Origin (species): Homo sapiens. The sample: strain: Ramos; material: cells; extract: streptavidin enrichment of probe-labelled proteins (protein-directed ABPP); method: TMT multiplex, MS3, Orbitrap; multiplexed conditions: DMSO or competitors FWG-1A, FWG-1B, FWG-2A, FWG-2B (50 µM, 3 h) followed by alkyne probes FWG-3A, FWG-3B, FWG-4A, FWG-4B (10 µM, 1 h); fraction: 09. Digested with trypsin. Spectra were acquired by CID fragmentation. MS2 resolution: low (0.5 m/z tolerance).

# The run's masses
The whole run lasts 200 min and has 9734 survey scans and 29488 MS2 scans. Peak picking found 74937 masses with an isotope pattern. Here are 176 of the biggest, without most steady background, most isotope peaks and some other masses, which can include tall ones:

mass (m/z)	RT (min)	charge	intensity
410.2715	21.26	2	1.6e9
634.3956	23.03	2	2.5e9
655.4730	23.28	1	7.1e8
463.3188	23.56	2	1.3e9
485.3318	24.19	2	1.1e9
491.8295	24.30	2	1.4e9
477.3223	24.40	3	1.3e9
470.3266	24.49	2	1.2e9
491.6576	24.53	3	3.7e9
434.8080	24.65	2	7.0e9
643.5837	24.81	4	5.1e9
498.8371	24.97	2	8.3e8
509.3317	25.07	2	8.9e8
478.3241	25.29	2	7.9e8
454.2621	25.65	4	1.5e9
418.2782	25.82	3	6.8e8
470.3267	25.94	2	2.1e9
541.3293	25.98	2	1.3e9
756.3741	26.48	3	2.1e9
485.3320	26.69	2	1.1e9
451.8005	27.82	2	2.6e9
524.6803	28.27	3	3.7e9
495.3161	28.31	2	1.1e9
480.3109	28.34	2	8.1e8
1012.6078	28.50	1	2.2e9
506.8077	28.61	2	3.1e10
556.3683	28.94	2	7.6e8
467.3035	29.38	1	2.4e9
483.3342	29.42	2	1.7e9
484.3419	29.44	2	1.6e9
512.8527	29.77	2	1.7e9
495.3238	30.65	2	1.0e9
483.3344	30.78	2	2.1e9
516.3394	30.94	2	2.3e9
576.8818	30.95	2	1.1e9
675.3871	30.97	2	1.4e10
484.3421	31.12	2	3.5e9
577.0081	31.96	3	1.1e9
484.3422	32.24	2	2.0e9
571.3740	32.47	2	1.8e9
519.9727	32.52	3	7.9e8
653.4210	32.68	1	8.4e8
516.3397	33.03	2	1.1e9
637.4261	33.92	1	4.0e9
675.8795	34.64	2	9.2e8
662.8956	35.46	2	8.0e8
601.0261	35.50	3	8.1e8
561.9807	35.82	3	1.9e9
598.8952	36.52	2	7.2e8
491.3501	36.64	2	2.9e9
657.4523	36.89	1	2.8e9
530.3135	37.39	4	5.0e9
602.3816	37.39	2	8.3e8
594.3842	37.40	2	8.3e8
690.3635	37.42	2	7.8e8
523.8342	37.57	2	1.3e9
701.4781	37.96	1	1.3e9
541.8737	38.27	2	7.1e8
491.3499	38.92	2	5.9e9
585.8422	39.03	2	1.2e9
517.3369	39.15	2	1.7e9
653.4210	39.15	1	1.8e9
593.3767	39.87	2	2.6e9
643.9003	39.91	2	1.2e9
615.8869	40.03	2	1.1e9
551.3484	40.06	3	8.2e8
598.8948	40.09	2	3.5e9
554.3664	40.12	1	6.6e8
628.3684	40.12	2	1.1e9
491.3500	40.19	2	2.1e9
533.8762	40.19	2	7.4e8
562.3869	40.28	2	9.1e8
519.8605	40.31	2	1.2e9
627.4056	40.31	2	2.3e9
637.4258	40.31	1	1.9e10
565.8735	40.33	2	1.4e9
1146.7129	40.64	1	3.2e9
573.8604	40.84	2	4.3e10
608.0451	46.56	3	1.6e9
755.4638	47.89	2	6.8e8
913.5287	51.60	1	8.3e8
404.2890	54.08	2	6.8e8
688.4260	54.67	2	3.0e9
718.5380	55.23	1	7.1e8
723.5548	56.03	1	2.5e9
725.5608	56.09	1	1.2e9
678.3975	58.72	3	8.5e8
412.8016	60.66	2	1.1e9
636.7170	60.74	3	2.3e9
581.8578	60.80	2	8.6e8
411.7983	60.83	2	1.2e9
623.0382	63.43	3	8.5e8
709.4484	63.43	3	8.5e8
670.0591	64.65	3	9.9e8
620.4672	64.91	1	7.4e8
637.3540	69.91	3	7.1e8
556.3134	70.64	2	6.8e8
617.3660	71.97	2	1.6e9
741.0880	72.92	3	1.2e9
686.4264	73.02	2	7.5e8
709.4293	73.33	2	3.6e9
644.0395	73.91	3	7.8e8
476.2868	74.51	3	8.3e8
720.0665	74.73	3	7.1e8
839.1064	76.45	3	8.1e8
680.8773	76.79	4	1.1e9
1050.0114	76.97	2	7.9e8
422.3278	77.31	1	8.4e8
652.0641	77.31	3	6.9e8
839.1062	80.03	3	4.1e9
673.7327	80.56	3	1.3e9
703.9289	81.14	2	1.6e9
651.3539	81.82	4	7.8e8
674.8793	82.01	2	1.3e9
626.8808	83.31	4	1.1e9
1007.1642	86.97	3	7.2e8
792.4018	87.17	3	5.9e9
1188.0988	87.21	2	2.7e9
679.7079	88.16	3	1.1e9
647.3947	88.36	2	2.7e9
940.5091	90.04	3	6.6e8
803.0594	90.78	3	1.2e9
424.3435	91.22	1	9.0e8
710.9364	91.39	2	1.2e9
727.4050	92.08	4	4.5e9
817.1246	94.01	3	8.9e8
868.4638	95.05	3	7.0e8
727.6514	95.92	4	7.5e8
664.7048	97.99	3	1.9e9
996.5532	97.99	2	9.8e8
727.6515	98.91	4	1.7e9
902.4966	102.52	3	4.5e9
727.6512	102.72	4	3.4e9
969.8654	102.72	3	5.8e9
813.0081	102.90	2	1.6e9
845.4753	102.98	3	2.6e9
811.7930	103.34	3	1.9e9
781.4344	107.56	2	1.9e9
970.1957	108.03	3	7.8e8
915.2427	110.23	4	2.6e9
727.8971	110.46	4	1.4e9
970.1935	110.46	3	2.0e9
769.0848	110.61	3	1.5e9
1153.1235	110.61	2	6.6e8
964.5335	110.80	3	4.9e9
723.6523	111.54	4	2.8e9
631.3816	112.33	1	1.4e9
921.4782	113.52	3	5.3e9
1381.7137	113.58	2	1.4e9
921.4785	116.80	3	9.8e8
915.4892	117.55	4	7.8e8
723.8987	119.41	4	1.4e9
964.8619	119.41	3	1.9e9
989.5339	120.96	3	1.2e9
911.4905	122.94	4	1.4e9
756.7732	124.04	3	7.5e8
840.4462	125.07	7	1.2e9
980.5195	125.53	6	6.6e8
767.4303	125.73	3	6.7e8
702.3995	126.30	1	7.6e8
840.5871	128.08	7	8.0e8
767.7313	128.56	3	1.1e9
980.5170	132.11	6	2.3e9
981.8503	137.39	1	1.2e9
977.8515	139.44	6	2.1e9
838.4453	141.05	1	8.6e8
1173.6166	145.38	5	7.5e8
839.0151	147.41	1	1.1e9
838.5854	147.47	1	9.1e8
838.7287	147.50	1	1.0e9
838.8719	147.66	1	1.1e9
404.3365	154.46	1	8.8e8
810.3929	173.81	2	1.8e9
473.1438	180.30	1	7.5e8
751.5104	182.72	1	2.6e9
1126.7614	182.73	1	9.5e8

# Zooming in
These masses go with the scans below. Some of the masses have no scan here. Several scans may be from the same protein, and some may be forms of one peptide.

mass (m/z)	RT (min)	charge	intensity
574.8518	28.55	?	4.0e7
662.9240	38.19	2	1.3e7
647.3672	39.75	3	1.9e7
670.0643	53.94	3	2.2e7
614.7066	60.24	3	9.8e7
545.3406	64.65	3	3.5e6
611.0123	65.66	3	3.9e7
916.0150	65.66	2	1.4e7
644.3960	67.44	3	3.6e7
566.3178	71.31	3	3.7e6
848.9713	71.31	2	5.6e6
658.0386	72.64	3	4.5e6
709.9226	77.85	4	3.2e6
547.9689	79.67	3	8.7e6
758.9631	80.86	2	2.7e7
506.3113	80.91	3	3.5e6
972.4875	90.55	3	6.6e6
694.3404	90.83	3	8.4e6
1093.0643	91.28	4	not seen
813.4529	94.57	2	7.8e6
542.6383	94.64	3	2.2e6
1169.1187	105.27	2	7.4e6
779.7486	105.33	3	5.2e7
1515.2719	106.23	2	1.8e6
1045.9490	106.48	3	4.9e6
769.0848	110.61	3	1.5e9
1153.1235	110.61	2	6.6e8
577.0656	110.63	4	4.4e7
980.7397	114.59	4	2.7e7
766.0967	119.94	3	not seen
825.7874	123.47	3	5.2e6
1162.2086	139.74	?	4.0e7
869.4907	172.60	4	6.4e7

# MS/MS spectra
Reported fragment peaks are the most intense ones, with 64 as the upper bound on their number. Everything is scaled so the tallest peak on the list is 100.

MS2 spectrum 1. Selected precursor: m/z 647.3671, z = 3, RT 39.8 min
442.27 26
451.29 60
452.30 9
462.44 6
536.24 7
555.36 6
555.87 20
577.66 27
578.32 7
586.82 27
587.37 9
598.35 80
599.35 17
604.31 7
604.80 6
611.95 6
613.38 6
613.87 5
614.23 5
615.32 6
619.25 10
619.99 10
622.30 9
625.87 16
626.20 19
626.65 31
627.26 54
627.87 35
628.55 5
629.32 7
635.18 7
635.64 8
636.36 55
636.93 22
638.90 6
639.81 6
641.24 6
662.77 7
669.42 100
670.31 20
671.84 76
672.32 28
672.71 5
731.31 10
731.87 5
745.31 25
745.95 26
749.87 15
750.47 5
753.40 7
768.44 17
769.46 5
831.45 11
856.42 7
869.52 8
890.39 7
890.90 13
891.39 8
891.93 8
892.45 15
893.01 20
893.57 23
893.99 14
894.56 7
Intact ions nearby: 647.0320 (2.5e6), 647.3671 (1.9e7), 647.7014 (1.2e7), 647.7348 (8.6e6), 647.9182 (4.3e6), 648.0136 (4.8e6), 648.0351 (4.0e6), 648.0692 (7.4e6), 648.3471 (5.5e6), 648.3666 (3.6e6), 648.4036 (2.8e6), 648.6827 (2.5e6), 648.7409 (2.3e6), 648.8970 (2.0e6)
Putative peptide: (tmtpro)-HPLTGGGM(ox)TVAFK(tmtpro)
P(correct): 0.99
Protein: Squalene monooxygenase (SQLE, Q14534)
Peak identities: 442.27 = b1+, 451.29 = y1+, 452.30 = y1+ 13C, 536.24 = b8++, 586.82 = b9++, 598.35 = y2+, 599.35 = y2+ 13C, 627.26 = b10-H2O++, 636.36 = b10++, 669.42 = y3+, 670.31 = y3+ 13C, 671.84 = b11++, 745.31 = b12++, 749.87 = y12++, 753.40 = b4+, 768.44 = y4+, 769.46 = y4+ 13C, 869.52 = y5+

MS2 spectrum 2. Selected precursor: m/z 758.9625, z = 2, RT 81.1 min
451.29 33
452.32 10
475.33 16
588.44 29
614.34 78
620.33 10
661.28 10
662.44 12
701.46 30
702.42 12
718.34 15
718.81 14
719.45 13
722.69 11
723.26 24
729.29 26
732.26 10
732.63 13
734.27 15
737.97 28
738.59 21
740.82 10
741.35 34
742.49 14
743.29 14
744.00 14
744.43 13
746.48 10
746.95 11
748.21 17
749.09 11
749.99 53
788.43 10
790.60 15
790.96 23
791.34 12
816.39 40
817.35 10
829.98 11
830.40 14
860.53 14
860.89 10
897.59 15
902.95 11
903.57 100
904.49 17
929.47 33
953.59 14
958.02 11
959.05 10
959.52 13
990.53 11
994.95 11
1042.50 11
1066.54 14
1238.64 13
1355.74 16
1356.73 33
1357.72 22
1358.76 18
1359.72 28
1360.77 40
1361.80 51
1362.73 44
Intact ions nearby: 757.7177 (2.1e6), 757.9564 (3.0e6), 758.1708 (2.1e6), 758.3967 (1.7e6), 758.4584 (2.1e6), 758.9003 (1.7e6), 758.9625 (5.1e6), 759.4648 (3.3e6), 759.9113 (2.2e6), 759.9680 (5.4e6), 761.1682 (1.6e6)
Putative peptide: (tmtpro)-GLLLSDYK(tmtpro)
P(correct): 0.99
Protein: Probable arginine--tRNA ligase, mitochondrial (RARS2, Q5T160)
Peak identities: 451.29 = y1+, 452.32 = y1+ 13C, 475.33 = b2+, 588.44 = b3+, 614.34 = y2+, 701.46 = b4+, 702.42 = b4+ 13C, 729.29 = y3+, 749.99 = parent-H2O++, 788.43 = b5+, 816.39 = y4+, 817.35 = y4+ 13C, 903.57 = b6+, 904.49 = b6+ 13C, 929.47 = y5+, 1042.50 = y6+, 1066.54 = b7+

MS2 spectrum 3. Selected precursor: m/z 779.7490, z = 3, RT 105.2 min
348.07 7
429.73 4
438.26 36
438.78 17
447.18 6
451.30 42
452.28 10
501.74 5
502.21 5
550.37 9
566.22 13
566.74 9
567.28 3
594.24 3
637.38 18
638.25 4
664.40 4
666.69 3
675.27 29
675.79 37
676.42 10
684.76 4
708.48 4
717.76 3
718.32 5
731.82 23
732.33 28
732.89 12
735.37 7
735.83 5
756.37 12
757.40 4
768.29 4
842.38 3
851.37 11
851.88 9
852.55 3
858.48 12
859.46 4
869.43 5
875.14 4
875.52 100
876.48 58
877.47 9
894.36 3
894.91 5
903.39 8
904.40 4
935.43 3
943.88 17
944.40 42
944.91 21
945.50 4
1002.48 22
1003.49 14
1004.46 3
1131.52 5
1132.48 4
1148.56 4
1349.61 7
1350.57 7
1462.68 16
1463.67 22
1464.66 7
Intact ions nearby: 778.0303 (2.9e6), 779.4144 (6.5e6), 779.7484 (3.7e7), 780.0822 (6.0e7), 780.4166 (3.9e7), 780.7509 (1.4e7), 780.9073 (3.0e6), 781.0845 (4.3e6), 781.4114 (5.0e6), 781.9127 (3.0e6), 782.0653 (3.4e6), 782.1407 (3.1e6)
Putative peptide: (tmtpro)-NSSYFVEW(diox)IPNNVK(tmtpro)
P(correct): 0.90
Protein: Tubulin beta chain (TUBB, P07437) (or a close relative)
Peak identities: 438.26 = y5++, 451.30 = y1+, 452.28 = y1+ 13C, 550.37 = y2+, 566.22 = b7++, 664.40 = y3+, 675.79 = b8++, 732.33 = b9++, 756.37 = b4+, 757.40 = b4+ 13C, 858.48 = y5-NH3+, 859.46 = y5-NH3+ 13C, 875.52 = y5+, 876.48 = y5+ 13C, 894.36 = b12++, 903.39 = b5+, 904.40 = b5+ 13C, 944.40 = b13++, 1002.48 = b6+, 1003.49 = b6+ 13C, 1131.52 = b7+, 1132.48 = b7+ 13C, 1349.61 = b8+, 1350.57 = b8+ 13C, 1462.68 = b9+

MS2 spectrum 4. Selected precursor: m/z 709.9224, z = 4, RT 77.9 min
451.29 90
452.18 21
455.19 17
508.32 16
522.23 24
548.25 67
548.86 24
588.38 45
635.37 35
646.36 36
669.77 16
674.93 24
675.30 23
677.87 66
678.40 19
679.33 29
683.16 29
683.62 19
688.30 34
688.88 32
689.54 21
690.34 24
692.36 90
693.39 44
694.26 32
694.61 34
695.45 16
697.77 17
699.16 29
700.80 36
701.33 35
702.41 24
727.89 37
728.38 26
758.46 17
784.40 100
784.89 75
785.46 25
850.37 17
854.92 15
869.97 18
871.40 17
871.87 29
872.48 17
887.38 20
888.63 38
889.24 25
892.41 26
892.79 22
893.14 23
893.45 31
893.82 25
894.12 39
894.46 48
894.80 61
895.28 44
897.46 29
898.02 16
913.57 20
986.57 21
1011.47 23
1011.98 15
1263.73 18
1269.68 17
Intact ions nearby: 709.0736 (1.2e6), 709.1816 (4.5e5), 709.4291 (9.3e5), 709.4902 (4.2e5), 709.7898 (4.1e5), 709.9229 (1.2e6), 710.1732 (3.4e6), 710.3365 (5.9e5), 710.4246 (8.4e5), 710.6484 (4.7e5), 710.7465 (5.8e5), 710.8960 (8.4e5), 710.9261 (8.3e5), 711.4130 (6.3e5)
Putative peptide: (tmtpro)-GISTK(tmtpro)PVYIPEVELNHK(tmtpro)
P(correct): 0.99
Protein: E3 ubiquitin/ISG15 ligase TRIM25 (TRIM25, Q14258)
Peak identities: 451.29 = y1+, 452.18 = y1+ 13C, 588.38 = y2+, 635.37 = y8++, 646.36 = b7++, 692.36 = y9++, 727.89 = b8++, 784.40 = b9++, 871.87 = y12++, 897.46 = b11++, 1011.47 = b13++, 1269.68 = y8+

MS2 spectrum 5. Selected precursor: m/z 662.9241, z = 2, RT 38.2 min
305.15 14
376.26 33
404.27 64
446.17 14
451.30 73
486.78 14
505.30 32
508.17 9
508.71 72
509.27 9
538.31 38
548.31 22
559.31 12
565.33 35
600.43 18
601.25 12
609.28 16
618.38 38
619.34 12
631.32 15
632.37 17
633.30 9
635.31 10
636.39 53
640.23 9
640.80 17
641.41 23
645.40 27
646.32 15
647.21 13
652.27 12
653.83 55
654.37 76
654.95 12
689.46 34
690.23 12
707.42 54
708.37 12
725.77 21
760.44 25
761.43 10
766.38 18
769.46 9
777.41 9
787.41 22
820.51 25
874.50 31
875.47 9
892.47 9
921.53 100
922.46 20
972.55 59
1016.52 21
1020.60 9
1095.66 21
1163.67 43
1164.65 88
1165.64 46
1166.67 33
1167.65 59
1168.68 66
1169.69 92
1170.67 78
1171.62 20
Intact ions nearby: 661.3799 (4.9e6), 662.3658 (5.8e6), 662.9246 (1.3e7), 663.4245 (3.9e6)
Putative peptide: unknown

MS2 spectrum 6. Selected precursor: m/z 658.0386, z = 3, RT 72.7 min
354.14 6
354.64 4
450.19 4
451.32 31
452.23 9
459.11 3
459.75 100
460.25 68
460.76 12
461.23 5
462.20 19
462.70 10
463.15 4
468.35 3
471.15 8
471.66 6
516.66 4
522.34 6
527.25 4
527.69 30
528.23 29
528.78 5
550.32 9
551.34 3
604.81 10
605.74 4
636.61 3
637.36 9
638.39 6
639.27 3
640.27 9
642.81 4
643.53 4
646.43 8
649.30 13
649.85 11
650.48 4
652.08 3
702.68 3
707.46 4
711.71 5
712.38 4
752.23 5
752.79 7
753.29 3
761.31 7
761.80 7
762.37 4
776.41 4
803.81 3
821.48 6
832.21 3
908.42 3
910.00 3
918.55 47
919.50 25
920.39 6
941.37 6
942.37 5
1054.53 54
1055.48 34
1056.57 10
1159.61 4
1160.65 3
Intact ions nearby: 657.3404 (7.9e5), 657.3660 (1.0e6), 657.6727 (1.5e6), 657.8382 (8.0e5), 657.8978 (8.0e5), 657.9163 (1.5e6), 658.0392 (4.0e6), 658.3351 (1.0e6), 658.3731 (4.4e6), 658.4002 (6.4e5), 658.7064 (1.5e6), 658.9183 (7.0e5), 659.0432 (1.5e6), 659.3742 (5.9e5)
Putative peptide: (tmtpro)-SM(ox)PASFLPPSSVK(tmtpro)
P(correct): 0.99
Protein: Squalene monooxygenase (SQLE, Q14534)
Peak identities: 451.32 = y1+, 452.23 = y1+ 13C, 459.75 = y6++, 462.20 = b6-H2O++, 471.15 = b6++, 527.69 = b7++, 550.32 = y2+, 551.34 = y2+ 13C, 637.36 = y3+, 776.41 = b5-H2O+, 821.48 = y5+, 918.55 = y6+, 919.50 = y6+ 13C, 941.37 = b6+, 942.37 = b6+ 13C, 1054.53 = b7+, 1055.48 = b7+ 13C

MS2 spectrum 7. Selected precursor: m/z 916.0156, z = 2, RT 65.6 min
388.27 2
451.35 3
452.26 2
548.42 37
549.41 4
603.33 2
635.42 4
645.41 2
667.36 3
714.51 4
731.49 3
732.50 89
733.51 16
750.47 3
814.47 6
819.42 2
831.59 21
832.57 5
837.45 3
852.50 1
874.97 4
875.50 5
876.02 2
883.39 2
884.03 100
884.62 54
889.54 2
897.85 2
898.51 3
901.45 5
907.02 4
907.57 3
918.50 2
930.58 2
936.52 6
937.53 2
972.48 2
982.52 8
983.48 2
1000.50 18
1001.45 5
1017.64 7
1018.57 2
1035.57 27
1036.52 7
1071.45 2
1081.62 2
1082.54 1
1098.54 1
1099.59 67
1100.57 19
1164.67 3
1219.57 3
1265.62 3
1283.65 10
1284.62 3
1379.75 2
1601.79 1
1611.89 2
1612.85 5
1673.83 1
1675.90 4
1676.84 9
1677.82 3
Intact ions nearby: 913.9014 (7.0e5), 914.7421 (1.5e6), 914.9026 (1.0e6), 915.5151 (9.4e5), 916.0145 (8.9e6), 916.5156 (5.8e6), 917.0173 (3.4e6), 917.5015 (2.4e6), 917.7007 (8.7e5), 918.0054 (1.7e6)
Putative peptide: (tmtpro)-M(ox)NTFSVVPSPK(tmtpro)
P(correct): 0.99
Protein: Tubulin beta chain (TUBB, P07437) (or a close relative)
Peak identities: 451.35 = y1+, 548.42 = y2+, 635.42 = y3+, 667.36 = b3+, 714.51 = y4-H2O+, 732.50 = y4+, 733.51 = y4+ 13C, 831.59 = y5+, 832.57 = y5+ 13C, 883.39 = b5-H2O+, 901.45 = b5+, 907.02 = parent-H2O++, 930.58 = y6+, 982.52 = b6-H2O+, 1000.50 = b6+, 1001.45 = b6+ 13C, 1017.64 = y7+, 1018.57 = y7+ 13C, 1081.62 = b7-H2O+, 1099.59 = b7+, 1100.57 = b7+ 13C, 1164.67 = y8+, 1265.62 = b9-H2O+, 1283.65 = b9+, 1284.62 = b9+ 13C

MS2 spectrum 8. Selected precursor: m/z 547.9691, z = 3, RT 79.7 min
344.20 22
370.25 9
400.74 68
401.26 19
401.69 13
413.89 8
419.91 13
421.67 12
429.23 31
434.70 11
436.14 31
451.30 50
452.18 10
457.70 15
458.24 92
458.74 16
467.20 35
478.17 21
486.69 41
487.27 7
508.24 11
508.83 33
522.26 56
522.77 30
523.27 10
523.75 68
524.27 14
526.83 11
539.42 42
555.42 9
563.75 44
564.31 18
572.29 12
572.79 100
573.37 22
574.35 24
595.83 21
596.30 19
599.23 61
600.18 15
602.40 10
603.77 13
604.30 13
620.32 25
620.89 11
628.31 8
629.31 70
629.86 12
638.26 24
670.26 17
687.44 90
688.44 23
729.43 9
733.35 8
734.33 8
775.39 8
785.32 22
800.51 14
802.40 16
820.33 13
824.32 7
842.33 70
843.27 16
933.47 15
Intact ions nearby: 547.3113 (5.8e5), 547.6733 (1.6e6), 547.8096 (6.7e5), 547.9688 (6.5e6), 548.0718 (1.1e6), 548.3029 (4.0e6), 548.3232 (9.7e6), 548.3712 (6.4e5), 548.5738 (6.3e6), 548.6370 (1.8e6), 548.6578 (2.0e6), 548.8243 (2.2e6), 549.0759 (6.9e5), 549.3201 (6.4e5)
Putative peptide: (tmtpro)-GVLLLGDAYNM(ox)R
P(correct): 0.99
Protein: Squalene monooxygenase (SQLE, Q14534)
Peak identities: 421.67 = y7++, 429.23 = b6++, 436.14 = y3+, 478.17 = y8++, 486.69 = b7++, 522.26 = b8++, 574.35 = b3+, 599.23 = y4+, 600.18 = y4+ 13C, 603.77 = b9++, 670.26 = y5+, 687.44 = b4+, 688.44 = b4+ 13C, 785.32 = y6+, 800.51 = b5+, 824.32 = y7-H2O+, 842.33 = y7+, 843.27 = y7+ 13C

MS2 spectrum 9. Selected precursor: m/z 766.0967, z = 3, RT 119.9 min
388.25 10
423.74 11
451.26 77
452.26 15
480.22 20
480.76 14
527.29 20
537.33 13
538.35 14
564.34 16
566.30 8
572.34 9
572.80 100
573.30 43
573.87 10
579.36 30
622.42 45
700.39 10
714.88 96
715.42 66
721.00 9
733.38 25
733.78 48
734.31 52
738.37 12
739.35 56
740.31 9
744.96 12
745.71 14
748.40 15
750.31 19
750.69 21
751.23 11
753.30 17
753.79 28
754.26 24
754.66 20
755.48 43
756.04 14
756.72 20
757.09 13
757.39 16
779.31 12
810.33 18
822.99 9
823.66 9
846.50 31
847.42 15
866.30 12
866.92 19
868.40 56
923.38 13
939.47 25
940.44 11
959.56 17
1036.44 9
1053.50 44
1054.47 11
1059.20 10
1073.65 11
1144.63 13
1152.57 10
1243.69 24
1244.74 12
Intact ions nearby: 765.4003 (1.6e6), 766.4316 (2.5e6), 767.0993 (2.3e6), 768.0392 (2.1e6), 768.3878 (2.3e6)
Putative peptide: (tmtpro)-DITVILNAVNAEC(cam)QK(tmtpro)
P(correct): 0.99
Protein: ATP-dependent DNA helicase DDX31 (DDX31, Q9H8H2)
Peak identities: 451.26 = y1+, 452.26 = y1+ 13C, 527.29 = y6++, 537.33 = b7++, 572.80 = b8++, 579.36 = y2+, 622.42 = b9++, 714.88 = b11++, 733.38 = b4+, 739.35 = y3+, 740.31 = y3+ 13C, 779.31 = b12++, 846.50 = b5+, 847.42 = b5+ 13C, 868.40 = y4+, 923.38 = b14++, 939.47 = y5+, 940.44 = y5+ 13C, 959.56 = b6+, 1036.44 = y6-NH3+, 1053.50 = y6+, 1054.47 = y6+ 13C, 1073.65 = b7+, 1144.63 = b8+, 1152.57 = y7+, 1243.69 = b9+, 1244.74 = b9+ 13C

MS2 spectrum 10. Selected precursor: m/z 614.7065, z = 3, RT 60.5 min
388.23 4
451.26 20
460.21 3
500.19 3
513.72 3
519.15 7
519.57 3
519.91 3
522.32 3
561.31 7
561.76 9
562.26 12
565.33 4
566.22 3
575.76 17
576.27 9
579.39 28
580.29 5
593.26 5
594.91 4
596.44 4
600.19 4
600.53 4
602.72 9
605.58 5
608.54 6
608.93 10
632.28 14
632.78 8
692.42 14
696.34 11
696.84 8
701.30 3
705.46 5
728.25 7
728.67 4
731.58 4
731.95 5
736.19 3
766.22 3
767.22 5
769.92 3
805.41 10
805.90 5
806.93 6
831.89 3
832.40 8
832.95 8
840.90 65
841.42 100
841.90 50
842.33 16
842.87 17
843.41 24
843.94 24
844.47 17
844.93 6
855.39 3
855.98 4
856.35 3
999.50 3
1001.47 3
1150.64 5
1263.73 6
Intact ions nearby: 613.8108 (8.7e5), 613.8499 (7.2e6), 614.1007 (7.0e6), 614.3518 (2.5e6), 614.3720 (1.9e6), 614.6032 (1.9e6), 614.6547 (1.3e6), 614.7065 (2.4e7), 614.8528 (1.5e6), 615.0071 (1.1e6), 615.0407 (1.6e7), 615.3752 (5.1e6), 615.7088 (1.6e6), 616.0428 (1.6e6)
Putative peptide: (tmtpro)-YRELGNIIQK(tmtpro)
P(correct): 0.99
Protein: Methionine aminopeptidase 1 (METAP1, P53582)
Peak identities: 451.26 = y1+, 460.21 = y5++, 561.31 = y2-H2O+, 562.26 = y2-NH3+, 575.76 = b7++, 579.39 = y2+, 580.29 = y2+ 13C, 596.44 = a2+, 608.93 = parent-H2O+++, 632.28 = b8++, 692.42 = y3+, 696.34 = b9++, 805.41 = y4+, 1150.64 = b7+, 1263.73 = b8+

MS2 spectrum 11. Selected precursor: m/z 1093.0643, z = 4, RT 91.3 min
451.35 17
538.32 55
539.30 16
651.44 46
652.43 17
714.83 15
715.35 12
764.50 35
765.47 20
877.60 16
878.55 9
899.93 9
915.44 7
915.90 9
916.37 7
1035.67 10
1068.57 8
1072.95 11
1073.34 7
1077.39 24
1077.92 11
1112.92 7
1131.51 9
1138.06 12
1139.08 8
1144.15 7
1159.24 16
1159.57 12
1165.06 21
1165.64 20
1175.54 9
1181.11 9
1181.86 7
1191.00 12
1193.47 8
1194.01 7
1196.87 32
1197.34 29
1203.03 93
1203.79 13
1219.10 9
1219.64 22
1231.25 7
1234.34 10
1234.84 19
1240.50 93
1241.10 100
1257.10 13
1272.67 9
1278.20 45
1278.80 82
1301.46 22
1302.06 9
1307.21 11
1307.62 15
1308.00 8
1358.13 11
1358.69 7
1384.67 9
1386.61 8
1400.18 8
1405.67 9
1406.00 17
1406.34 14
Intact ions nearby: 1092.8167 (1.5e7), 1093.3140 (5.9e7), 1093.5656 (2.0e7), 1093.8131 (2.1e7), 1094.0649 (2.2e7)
Putative peptide: (tmtpro)-K(tmtpro)EAESC(cam)DC(cam)LQGFQLTHSLGGGTGSGM(ox)GTLLISK(tmtpro) via the M+1 peak
P(correct): 0.90
Protein: Tubulin beta chain (TUBB, P07437) (or a close relative)
Peak identities: 451.35 = y1+, 538.32 = y2+, 539.30 = y2+ 13C, 651.44 = y3+, 652.43 = y3+ 13C, 714.83 = b7++, 764.50 = y4+, 765.47 = y4+ 13C, 877.60 = y5+, 878.55 = y5+ 13C, 915.44 = b10++, 1035.67 = y7+, 1138.06 = b14++, 1165.64 = y8-NH3+, 1257.10 = b16++

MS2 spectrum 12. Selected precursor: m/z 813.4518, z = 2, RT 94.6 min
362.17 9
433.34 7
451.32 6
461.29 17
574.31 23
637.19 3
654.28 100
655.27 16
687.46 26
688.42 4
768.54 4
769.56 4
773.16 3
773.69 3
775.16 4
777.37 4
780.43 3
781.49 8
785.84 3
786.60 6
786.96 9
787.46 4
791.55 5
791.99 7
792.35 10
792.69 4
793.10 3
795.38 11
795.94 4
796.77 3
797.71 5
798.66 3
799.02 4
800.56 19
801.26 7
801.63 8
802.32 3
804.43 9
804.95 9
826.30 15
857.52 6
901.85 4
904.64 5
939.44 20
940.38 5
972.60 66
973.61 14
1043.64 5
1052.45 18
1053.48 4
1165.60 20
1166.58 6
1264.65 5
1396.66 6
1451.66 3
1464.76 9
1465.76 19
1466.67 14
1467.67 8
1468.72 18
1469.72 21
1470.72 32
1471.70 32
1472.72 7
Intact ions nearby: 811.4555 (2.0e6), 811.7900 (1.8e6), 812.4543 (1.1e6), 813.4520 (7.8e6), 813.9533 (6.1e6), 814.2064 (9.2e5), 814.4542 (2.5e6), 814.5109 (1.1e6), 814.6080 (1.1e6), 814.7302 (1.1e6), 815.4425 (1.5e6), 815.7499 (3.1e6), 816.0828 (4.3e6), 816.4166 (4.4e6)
Against scan 8, the neutral mass is about 16.00 Da lighter. Shared peaks include scan 8's b3+, b4+ and b5+. Shifted by that mass: that scan's y5+ to 654.28, y7+ to 826.30.
Putative peptide: (tmtpro)-GVLLLGDAYNMR
P(correct): 0.99
Protein: Squalene monooxygenase (SQLE, Q14534)
Peak identities: 362.17 = b1+, 433.34 = a2+, 461.29 = b2+, 574.31 = b3+, 637.19 = y5-NH3+, 654.28 = y5+, 655.27 = y5+ 13C, 687.46 = b4+, 688.42 = b4+ 13C, 800.56 = b5+, 804.43 = parent-H2O++, 826.30 = y7+, 857.52 = b6+, 939.44 = y8+, 940.38 = y8+ 13C, 972.60 = b7+, 973.61 = b7+ 13C, 1043.64 = b8+, 1052.45 = y9+, 1053.48 = y9+ 13C, 1165.60 = y10+, 1166.58 = y10+ 13C, 1264.65 = y11+, 1451.66 = b11+

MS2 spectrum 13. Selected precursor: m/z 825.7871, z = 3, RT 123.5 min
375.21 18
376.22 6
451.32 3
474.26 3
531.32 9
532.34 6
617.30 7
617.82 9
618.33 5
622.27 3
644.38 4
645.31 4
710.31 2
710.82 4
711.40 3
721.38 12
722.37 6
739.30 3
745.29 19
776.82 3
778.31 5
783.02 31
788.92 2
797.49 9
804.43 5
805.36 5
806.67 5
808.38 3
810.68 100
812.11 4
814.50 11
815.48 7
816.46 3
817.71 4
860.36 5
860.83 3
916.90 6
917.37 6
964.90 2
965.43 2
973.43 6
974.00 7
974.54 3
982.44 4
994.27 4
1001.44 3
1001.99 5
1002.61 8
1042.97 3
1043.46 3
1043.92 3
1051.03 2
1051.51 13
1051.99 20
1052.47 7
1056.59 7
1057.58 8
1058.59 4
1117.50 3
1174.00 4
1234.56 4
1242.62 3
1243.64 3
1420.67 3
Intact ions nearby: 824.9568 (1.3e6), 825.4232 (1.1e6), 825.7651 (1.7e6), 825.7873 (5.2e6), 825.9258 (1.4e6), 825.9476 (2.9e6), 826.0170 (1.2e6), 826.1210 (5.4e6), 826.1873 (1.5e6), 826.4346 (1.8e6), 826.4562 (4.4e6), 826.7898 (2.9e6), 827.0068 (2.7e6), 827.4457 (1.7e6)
Putative peptide: (tmtpro)-ETSVTPSNLWGGQGLLGVSIR
P(correct): 0.90
Protein: Golgi reassembly-stacking protein 2 (GORASP2, Q9H8Y8)
Peak identities: 375.21 = y3+, 376.22 = y3+ 13C, 474.26 = y4+, 531.32 = y5+, 617.82 = b9++, 622.27 = b3+, 644.38 = y6+, 710.31 = b10++, 721.38 = b4+, 722.37 = b4+ 13C, 797.49 = y8-NH3+, 804.43 = b5-H2O+, 814.50 = y8+, 815.48 = y8+ 13C, 1051.51 = b18++, 1056.59 = y11+, 1242.62 = y12+

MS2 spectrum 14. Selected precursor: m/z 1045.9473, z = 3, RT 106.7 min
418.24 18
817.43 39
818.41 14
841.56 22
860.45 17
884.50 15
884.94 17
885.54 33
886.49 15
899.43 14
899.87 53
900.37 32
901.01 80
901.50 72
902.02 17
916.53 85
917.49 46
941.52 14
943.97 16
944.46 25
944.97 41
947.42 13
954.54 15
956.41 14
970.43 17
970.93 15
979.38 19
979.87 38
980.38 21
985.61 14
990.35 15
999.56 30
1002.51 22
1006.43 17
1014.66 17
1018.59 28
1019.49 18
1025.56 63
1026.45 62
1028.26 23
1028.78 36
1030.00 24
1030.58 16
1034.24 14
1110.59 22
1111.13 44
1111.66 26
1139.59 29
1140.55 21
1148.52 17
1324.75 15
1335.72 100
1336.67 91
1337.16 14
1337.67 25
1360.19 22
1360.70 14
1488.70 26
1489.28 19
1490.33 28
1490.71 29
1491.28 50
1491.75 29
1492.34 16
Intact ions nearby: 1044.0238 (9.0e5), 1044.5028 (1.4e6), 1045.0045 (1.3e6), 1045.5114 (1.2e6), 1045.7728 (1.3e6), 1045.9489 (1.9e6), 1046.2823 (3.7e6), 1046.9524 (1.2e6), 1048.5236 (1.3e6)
Putative peptide: (tmtpro)-IAAQEVPIEIK(tmtpro)PVNPSPLSQLQR
P(correct): 0.99
Protein: Acyl-coenzyme A thioesterase 8 (ACOT8, O14734)
Peak identities: 418.24 = b1+, 817.43 = b5+, 818.41 = b5+ 13C, 841.56 = y7+, 884.94 = y13++, 901.01 = b11++, 916.53 = b6+, 917.49 = b6+ 13C, 985.61 = a7+, 999.56 = b13++, 1025.56 = y9+, 1111.13 = y17++, 1139.59 = y10+, 1140.55 = y10+ 13C, 1324.75 = y21++, 1335.72 = y12+, 1336.67 = y12+ 13C, 1360.70 = b20++

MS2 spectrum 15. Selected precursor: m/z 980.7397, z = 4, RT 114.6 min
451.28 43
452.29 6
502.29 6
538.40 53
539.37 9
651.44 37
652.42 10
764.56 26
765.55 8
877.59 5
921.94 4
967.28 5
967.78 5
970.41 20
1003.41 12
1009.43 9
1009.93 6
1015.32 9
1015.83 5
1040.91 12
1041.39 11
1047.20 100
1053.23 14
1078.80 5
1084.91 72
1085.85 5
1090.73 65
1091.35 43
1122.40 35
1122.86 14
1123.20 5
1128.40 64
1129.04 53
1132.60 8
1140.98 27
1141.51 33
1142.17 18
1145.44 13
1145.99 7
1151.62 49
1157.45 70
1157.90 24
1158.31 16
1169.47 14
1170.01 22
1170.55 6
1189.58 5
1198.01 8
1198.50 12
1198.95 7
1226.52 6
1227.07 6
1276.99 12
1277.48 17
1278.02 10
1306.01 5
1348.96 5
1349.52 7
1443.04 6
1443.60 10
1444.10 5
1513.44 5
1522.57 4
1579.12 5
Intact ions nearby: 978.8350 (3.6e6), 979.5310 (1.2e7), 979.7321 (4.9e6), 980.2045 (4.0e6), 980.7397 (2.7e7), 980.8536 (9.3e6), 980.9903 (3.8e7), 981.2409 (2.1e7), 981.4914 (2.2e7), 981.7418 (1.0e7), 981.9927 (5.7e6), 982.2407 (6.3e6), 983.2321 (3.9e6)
Putative peptide: (tmtpro)-EAESC(cam)DC(cam)LQGFQLTHSLGGGTGSGMGTLLISK(tmtpro)
P(correct): 0.70
Other candidates: (tmtpro)-EAESC(cam)DC(cam)LQGFQLTHSLGGGTGSGMGTLLLSK(tmtpro) (0.30)
The sequence fits with Ile and with Leu.
Protein: Tubulin beta chain (TUBB, P07437) (or a close relative)
Peak identities, assuming the first: 451.28 = y1+, 452.29 = y1+ 13C, 538.40 = y2+, 539.37 = y2+ 13C, 651.44 = y3+, 652.42 = y3+ 13C, 764.56 = y4+, 765.55 = y4+ 13C, 877.59 = y5+, 1040.91 = b15++, 1084.91 = b16++, 1141.51 = b17++, 1170.01 = b18++, 1198.50 = b19++, 1226.52 = b20++, 1277.48 = b21++, 1443.60 = b25++

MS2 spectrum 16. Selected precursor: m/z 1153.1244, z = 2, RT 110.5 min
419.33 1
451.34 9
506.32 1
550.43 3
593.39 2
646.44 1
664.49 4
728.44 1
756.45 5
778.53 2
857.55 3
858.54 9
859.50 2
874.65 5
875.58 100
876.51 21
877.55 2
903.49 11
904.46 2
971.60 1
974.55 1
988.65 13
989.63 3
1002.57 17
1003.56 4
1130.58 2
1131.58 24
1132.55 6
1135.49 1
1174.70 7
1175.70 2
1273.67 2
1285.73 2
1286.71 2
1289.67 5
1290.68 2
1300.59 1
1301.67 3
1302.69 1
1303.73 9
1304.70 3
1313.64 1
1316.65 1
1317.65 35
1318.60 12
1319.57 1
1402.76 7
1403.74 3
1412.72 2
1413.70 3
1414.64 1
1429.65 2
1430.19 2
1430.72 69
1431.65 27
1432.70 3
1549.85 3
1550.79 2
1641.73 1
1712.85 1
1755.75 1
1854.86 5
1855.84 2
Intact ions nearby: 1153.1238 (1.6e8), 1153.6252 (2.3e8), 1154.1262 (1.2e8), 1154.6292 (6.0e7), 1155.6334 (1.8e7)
Relative to scan 3, the neutral mass is about 31.99 Da lighter. The peaks in common include scan 3's b4+, b5+, b6+, b7+, y1+, y2+, y3+ and y5+. Moved by the same mass: that scan's b8+ to 1317.65, b9+ to 1430.72.
Putative peptide: (tmtpro)-NSSYFVEWIPNNVK(tmtpro)
P(correct): 0.99
Protein: Tubulin beta chain (TUBB, P07437) (or a close relative)
Peak identities: 451.34 = y1+, 506.32 = b2+, 550.43 = y2+, 646.44 = y3-H2O+, 664.49 = y3+, 756.45 = b4+, 778.53 = y4+, 857.55 = y5-H2O+, 858.54 = y5-NH3+, 859.50 = y5-NH3+ 13C, 875.58 = y5+, 876.51 = y5+ 13C, 903.49 = b5+, 904.46 = b5+ 13C, 988.65 = y6+, 989.63 = y6+ 13C, 1002.57 = b6+, 1003.56 = b6+ 13C, 1131.58 = b7+, 1132.55 = b7+ 13C, 1174.70 = y7+, 1175.70 = y7+ 13C, 1285.73 = y8-H2O+, 1289.67 = a8+, 1303.73 = y8+, 1304.70 = y8+ 13C, 1317.65 = b8+, 1318.60 = b8+ 13C, 1412.72 = b9-H2O+, 1413.70 = b9-NH3+, 1414.64 = b9-NH3+ 13C, 1430.72 = b9+, 1431.65 = b9+ 13C, 1549.85 = y10+, 1550.79 = y10+ 13C, 1854.86 = b13+, 1855.84 = b13+ 13C

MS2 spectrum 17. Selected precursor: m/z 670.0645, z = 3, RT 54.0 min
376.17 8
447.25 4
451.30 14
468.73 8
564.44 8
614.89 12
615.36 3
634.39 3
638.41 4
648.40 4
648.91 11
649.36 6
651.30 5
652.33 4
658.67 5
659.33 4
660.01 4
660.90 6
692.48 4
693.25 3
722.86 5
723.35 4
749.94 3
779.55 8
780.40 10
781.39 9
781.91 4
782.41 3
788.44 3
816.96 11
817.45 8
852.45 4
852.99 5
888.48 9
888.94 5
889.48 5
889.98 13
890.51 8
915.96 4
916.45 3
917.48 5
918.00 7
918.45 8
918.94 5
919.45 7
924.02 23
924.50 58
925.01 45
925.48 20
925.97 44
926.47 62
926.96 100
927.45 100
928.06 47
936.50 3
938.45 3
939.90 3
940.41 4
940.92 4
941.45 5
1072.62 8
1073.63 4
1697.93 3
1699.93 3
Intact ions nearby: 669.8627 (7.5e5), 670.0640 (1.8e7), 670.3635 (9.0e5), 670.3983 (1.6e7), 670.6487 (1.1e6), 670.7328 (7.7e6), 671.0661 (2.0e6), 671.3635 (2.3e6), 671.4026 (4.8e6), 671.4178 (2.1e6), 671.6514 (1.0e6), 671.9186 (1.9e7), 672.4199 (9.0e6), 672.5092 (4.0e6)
Putative peptide: (tmtpro)-AAGFERPSPVQLK(tmtpro)
P(correct): 0.90
Protein: Probable ATP-dependent RNA helicase DDX20 (DDX20, Q9UHI6)
Peak identities: 376.17 = b1+, 447.25 = b2+, 451.30 = y1+, 468.73 = b6++, 564.44 = y2+, 614.89 = y8++, 651.30 = b4+, 692.48 = y3+, 722.86 = b11++, 779.55 = b12++, 780.40 = b5+, 781.91 = y11++, 816.96 = y12++, 888.48 = y5+, 918.45 = b6-H2O+, 936.50 = b6+, 1072.62 = y7+, 1073.63 = y7+ 13C

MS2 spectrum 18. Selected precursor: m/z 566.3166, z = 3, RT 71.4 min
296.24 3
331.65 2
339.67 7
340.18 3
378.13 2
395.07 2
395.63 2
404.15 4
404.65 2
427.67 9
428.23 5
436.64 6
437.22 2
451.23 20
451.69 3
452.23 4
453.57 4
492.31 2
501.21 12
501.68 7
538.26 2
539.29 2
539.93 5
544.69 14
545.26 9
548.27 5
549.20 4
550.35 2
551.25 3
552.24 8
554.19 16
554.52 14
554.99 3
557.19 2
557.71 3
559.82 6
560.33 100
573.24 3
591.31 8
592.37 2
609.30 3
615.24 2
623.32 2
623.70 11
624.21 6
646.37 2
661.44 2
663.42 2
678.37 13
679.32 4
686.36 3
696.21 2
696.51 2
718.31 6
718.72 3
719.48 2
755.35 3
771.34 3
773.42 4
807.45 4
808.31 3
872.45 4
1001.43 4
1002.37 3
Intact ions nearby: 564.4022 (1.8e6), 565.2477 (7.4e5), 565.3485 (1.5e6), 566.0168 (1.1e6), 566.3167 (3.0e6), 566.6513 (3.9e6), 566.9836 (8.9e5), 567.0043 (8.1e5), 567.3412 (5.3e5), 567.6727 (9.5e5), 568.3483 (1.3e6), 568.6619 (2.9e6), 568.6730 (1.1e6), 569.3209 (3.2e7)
Putative peptide: (tmtpro)-SFFSVESGTK(tmtpro)
P(correct): 0.99
Protein: Zinc finger protein 638 (ZNF638, Q14966)
Peak identities: 427.67 = b5-H2O++, 451.23 = y1+, 501.21 = b6++, 544.69 = b7++, 552.24 = y2+, 560.33 = parent-H2O+++, 591.31 = y3-H2O+, 609.30 = y3+, 623.70 = b9++, 678.37 = y4-H2O+, 686.36 = b3+, 755.35 = b4-H2O+, 773.42 = b4+, 872.45 = b5+, 1001.43 = b6+, 1002.37 = b6+ 13C

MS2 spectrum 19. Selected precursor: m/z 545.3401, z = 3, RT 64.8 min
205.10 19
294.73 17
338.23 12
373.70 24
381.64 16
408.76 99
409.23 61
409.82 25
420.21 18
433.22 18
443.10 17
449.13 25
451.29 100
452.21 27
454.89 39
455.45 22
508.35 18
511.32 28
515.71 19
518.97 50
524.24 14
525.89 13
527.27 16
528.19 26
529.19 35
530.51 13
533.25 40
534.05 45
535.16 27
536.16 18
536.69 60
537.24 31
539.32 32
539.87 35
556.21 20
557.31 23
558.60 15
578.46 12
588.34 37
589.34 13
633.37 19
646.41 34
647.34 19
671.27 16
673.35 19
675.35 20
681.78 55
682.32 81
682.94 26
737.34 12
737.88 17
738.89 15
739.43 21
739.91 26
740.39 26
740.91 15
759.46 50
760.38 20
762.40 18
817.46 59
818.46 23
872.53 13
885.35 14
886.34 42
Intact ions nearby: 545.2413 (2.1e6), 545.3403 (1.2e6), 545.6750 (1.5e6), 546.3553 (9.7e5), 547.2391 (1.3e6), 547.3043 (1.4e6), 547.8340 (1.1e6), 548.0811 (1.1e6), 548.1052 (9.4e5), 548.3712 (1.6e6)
Putative peptide: (tmtpro)-DILILSSHK(tmtpro)
P(correct): 0.99
Protein: Zinc finger protein 638 (ZNF638, Q14966)
Peak identities: 294.73 = y2++, 338.23 = y3++, 381.64 = y4++, 420.21 = b1+, 451.29 = y1+, 452.21 = y1+ 13C, 533.25 = b2+, 539.32 = parent-H2O+++, 588.34 = y2+, 589.34 = y2+ 13C, 646.41 = b3+, 647.34 = b3+ 13C, 675.35 = y3+, 759.46 = b4+, 760.38 = b4+ 13C, 762.40 = y4+, 872.53 = b5+

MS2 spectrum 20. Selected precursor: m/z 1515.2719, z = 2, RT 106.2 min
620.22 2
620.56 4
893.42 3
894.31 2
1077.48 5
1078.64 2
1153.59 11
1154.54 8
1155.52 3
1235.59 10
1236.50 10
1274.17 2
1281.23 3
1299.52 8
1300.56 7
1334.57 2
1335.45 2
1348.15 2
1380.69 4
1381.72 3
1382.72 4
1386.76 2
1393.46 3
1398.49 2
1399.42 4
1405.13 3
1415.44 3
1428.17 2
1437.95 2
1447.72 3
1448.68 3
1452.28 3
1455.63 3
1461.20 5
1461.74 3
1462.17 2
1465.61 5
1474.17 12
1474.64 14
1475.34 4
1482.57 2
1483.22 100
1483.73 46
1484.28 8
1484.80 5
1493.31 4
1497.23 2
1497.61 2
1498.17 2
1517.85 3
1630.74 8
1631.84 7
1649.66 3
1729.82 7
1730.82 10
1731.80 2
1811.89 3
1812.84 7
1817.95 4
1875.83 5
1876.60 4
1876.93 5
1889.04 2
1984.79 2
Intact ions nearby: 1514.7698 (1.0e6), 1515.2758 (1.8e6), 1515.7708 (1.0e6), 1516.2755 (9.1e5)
Putative peptide: (tmtpro)-LTTPTYGDLNHLVSATM(ox)SGVTTC(cam)LR via the M+1 peak
P(correct): 0.90
Protein: Tubulin beta chain (TUBB, P07437) (or a close relative)
Peak identities: 620.22 = b3+, 893.42 = y8+, 1153.59 = b8+, 1154.54 = b8+ 13C, 1299.52 = y12+, 1300.56 = y12+ 13C, 1380.69 = b10+, 1381.72 = b10+ 13C, 1398.49 = y13+, 1517.85 = b11+, 1729.82 = b13+, 1875.83 = y17+

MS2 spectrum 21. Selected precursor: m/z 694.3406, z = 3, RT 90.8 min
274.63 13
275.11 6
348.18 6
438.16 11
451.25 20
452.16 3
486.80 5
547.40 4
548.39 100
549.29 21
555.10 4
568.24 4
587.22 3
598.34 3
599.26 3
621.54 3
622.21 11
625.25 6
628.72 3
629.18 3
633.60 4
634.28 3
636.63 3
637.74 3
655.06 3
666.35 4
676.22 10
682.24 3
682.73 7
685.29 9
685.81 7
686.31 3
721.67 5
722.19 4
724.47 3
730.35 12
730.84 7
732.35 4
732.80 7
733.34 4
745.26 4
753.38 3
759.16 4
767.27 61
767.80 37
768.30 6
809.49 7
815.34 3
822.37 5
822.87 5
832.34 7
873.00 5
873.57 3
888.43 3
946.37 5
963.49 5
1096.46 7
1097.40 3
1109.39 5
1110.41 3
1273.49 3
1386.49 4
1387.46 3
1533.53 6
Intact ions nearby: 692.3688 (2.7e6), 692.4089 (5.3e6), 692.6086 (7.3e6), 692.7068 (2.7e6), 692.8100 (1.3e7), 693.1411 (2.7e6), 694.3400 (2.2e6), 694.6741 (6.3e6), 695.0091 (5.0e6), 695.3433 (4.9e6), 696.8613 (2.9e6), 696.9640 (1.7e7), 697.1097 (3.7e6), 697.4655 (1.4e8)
Putative peptide: NC(cam)YPSPLNYYNFPK(tmtpro)
P(correct): 0.99
Protein: Methionine aminopeptidase 1 (METAP1, P53582)
Peak identities: 274.63 = y2++, 275.11 = b2+, 348.18 = y3++, 438.16 = b3+, 451.25 = y1+, 452.16 = y1+ 13C, 486.80 = y5++, 548.39 = y2+, 549.29 = y2+ 13C, 568.24 = y6++, 622.21 = b5+, 625.25 = y7++, 730.35 = y9++, 767.27 = b12++, 809.49 = y4+, 815.34 = b7-NH3+, 822.37 = y11++, 832.34 = b7+, 946.37 = b8+, 1109.39 = b9+, 1110.41 = b9+ 13C, 1386.49 = b11+, 1387.46 = b11+ 13C, 1533.53 = b12+

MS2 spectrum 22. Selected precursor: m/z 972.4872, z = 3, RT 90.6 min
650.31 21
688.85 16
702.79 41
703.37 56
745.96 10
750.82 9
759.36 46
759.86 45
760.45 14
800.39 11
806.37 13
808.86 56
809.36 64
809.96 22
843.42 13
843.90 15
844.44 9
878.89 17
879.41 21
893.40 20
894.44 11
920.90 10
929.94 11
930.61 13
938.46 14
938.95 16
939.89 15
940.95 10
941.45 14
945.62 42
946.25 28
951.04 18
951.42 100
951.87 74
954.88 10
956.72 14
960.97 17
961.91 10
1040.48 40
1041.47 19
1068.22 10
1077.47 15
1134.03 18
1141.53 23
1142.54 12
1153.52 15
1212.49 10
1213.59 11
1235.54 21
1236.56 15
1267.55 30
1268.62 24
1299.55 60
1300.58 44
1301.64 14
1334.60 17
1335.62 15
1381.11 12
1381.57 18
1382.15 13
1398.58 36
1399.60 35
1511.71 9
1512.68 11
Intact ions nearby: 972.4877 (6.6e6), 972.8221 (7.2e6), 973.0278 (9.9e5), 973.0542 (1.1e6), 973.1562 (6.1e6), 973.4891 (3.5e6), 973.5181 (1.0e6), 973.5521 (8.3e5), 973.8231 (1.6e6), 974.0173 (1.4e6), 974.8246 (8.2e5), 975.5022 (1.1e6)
Putative peptide: (tmtpro)-TTPTYGDLNHLVSATM(ox)SGVTTC(cam)LR
P(correct): 0.99
Protein: Tubulin beta chain (TUBB, P07437) (or a close relative)
Peak identities: 650.31 = y5+, 702.79 = b10++, 759.36 = b11++, 806.37 = y7+, 809.36 = b12++, 843.42 = b13-H2O++, 878.89 = b14-H2O++, 893.40 = y8+, 894.44 = y8+ 13C, 938.46 = y17++ or b15++, 1040.48 = y9+ or b7+, 1134.03 = b19++, 1141.53 = y10+, 1142.54 = y10+ 13C, 1153.52 = b8+, 1212.49 = y11+, 1267.55 = b9+, 1268.62 = b9+ 13C, 1299.55 = y12+, 1300.58 = y12+ 13C, 1381.57 = y13-NH3+, 1398.58 = y13+, 1399.60 = y13+ 13C, 1511.71 = y14+

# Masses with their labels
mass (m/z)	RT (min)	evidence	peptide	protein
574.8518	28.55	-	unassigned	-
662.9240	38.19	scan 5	unassigned	-
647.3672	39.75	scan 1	(tmtpro)-HPLTGGGM(ox)TVAFK(tmtpro)	SQLE
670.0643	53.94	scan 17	(tmtpro)-AAGFERPSPVQLK(tmtpro)	DDX20
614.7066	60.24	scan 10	(tmtpro)-YRELGNIIQK(tmtpro)	METAP1
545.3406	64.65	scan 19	(tmtpro)-DILILSSHK(tmtpro)	ZNF638
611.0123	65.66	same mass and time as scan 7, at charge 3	(tmtpro)-M(ox)NTFSVVPSPK(tmtpro)	TUBB (or a close relative)
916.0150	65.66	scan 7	(tmtpro)-M(ox)NTFSVVPSPK(tmtpro)	TUBB (or a close relative)
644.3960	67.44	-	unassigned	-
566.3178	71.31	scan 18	(tmtpro)-SFFSVESGTK(tmtpro)	ZNF638
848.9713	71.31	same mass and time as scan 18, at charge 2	(tmtpro)-SFFSVESGTK(tmtpro)	ZNF638
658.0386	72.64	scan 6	(tmtpro)-SM(ox)PASFLPPSSVK(tmtpro)	SQLE
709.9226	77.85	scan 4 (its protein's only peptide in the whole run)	(tmtpro)-GISTK(tmtpro)PVYIPEVELNHK(tmtpro)	TRIM25 (rests on one peptide)
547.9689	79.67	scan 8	(tmtpro)-GVLLLGDAYNM(ox)R	SQLE
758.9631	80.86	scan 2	(tmtpro)-GLLLSDYK(tmtpro)	RARS2
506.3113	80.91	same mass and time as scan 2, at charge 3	(tmtpro)-GLLLSDYK(tmtpro)	RARS2
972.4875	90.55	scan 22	(tmtpro)-TTPTYGDLNHLVSATM(ox)SGVTTC(cam)LR	TUBB (or a close relative)
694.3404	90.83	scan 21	NC(cam)YPSPLNYYNFPK(tmtpro)	METAP1
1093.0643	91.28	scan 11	(tmtpro)-K(tmtpro)EAESC(cam)DC(cam)LQGFQLTHSLGGGTGSGM(ox)GTLLISK(tmtpro) via the M+1 peak	TUBB (or a close relative)
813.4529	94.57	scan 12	(tmtpro)-GVLLLGDAYNMR	SQLE
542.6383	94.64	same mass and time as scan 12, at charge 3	(tmtpro)-GVLLLGDAYNMR	SQLE
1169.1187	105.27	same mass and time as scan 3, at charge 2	(tmtpro)-NSSYFVEW(diox)IPNNVK(tmtpro)	TUBB (or a close relative)
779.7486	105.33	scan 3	(tmtpro)-NSSYFVEW(diox)IPNNVK(tmtpro)	TUBB (or a close relative)
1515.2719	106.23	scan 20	(tmtpro)-LTTPTYGDLNHLVSATM(ox)SGVTTC(cam)LR via the M+1 peak	TUBB (or a close relative)
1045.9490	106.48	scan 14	(tmtpro)-IAAQEVPIEIK(tmtpro)PVNPSPLSQLQR	ACOT8
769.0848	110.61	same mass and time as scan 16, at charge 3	(tmtpro)-NSSYFVEWIPNNVK(tmtpro)	TUBB (or a close relative)
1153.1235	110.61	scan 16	(tmtpro)-NSSYFVEWIPNNVK(tmtpro)	TUBB (or a close relative)
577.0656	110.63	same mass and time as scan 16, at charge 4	(tmtpro)-NSSYFVEWIPNNVK(tmtpro)	TUBB (or a close relative)
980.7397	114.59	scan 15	(tmtpro)-EAESC(cam)DC(cam)LQGFQLTHSLGGGTGSGMGTLLISK(tmtpro) (I or L uncertain)	TUBB (or a close relative)
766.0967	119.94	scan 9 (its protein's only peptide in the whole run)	(tmtpro)-DITVILNAVNAEC(cam)QK(tmtpro)	DDX31 (rests on one peptide)
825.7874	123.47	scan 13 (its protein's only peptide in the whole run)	(tmtpro)-ETSVTPSNLWGGQGLLGVSIR	GORASP2 (rests on one peptide)
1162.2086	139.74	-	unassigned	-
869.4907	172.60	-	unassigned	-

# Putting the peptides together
- Scans 1, 6, 8 and 12: 3 peptides of Squalene monooxygenase (SQLE, Q14534). These scans cover residues 387-399 and 402-426 of its 574 residues.
- Scans 3, 7, 11, 15, 16, 20 and 22: 6 peptides of Tubulin beta chain (TUBB, P07437). These scans cover residues 122-154, 164-174, 217-241 and 337-350 of its 444 residues. Each could also come from a close relative.
- Scans 10 and 21: 2 peptides of Methionine aminopeptidase 1 (METAP1, P53582). These scans cover residues 178-191 and 269-278 of its 386 residues.
- Scans 18 and 19: 2 peptides of Zinc finger protein 638 (ZNF638, Q14966). These scans cover residues 283-292 and 934-942 of its 1978 residues.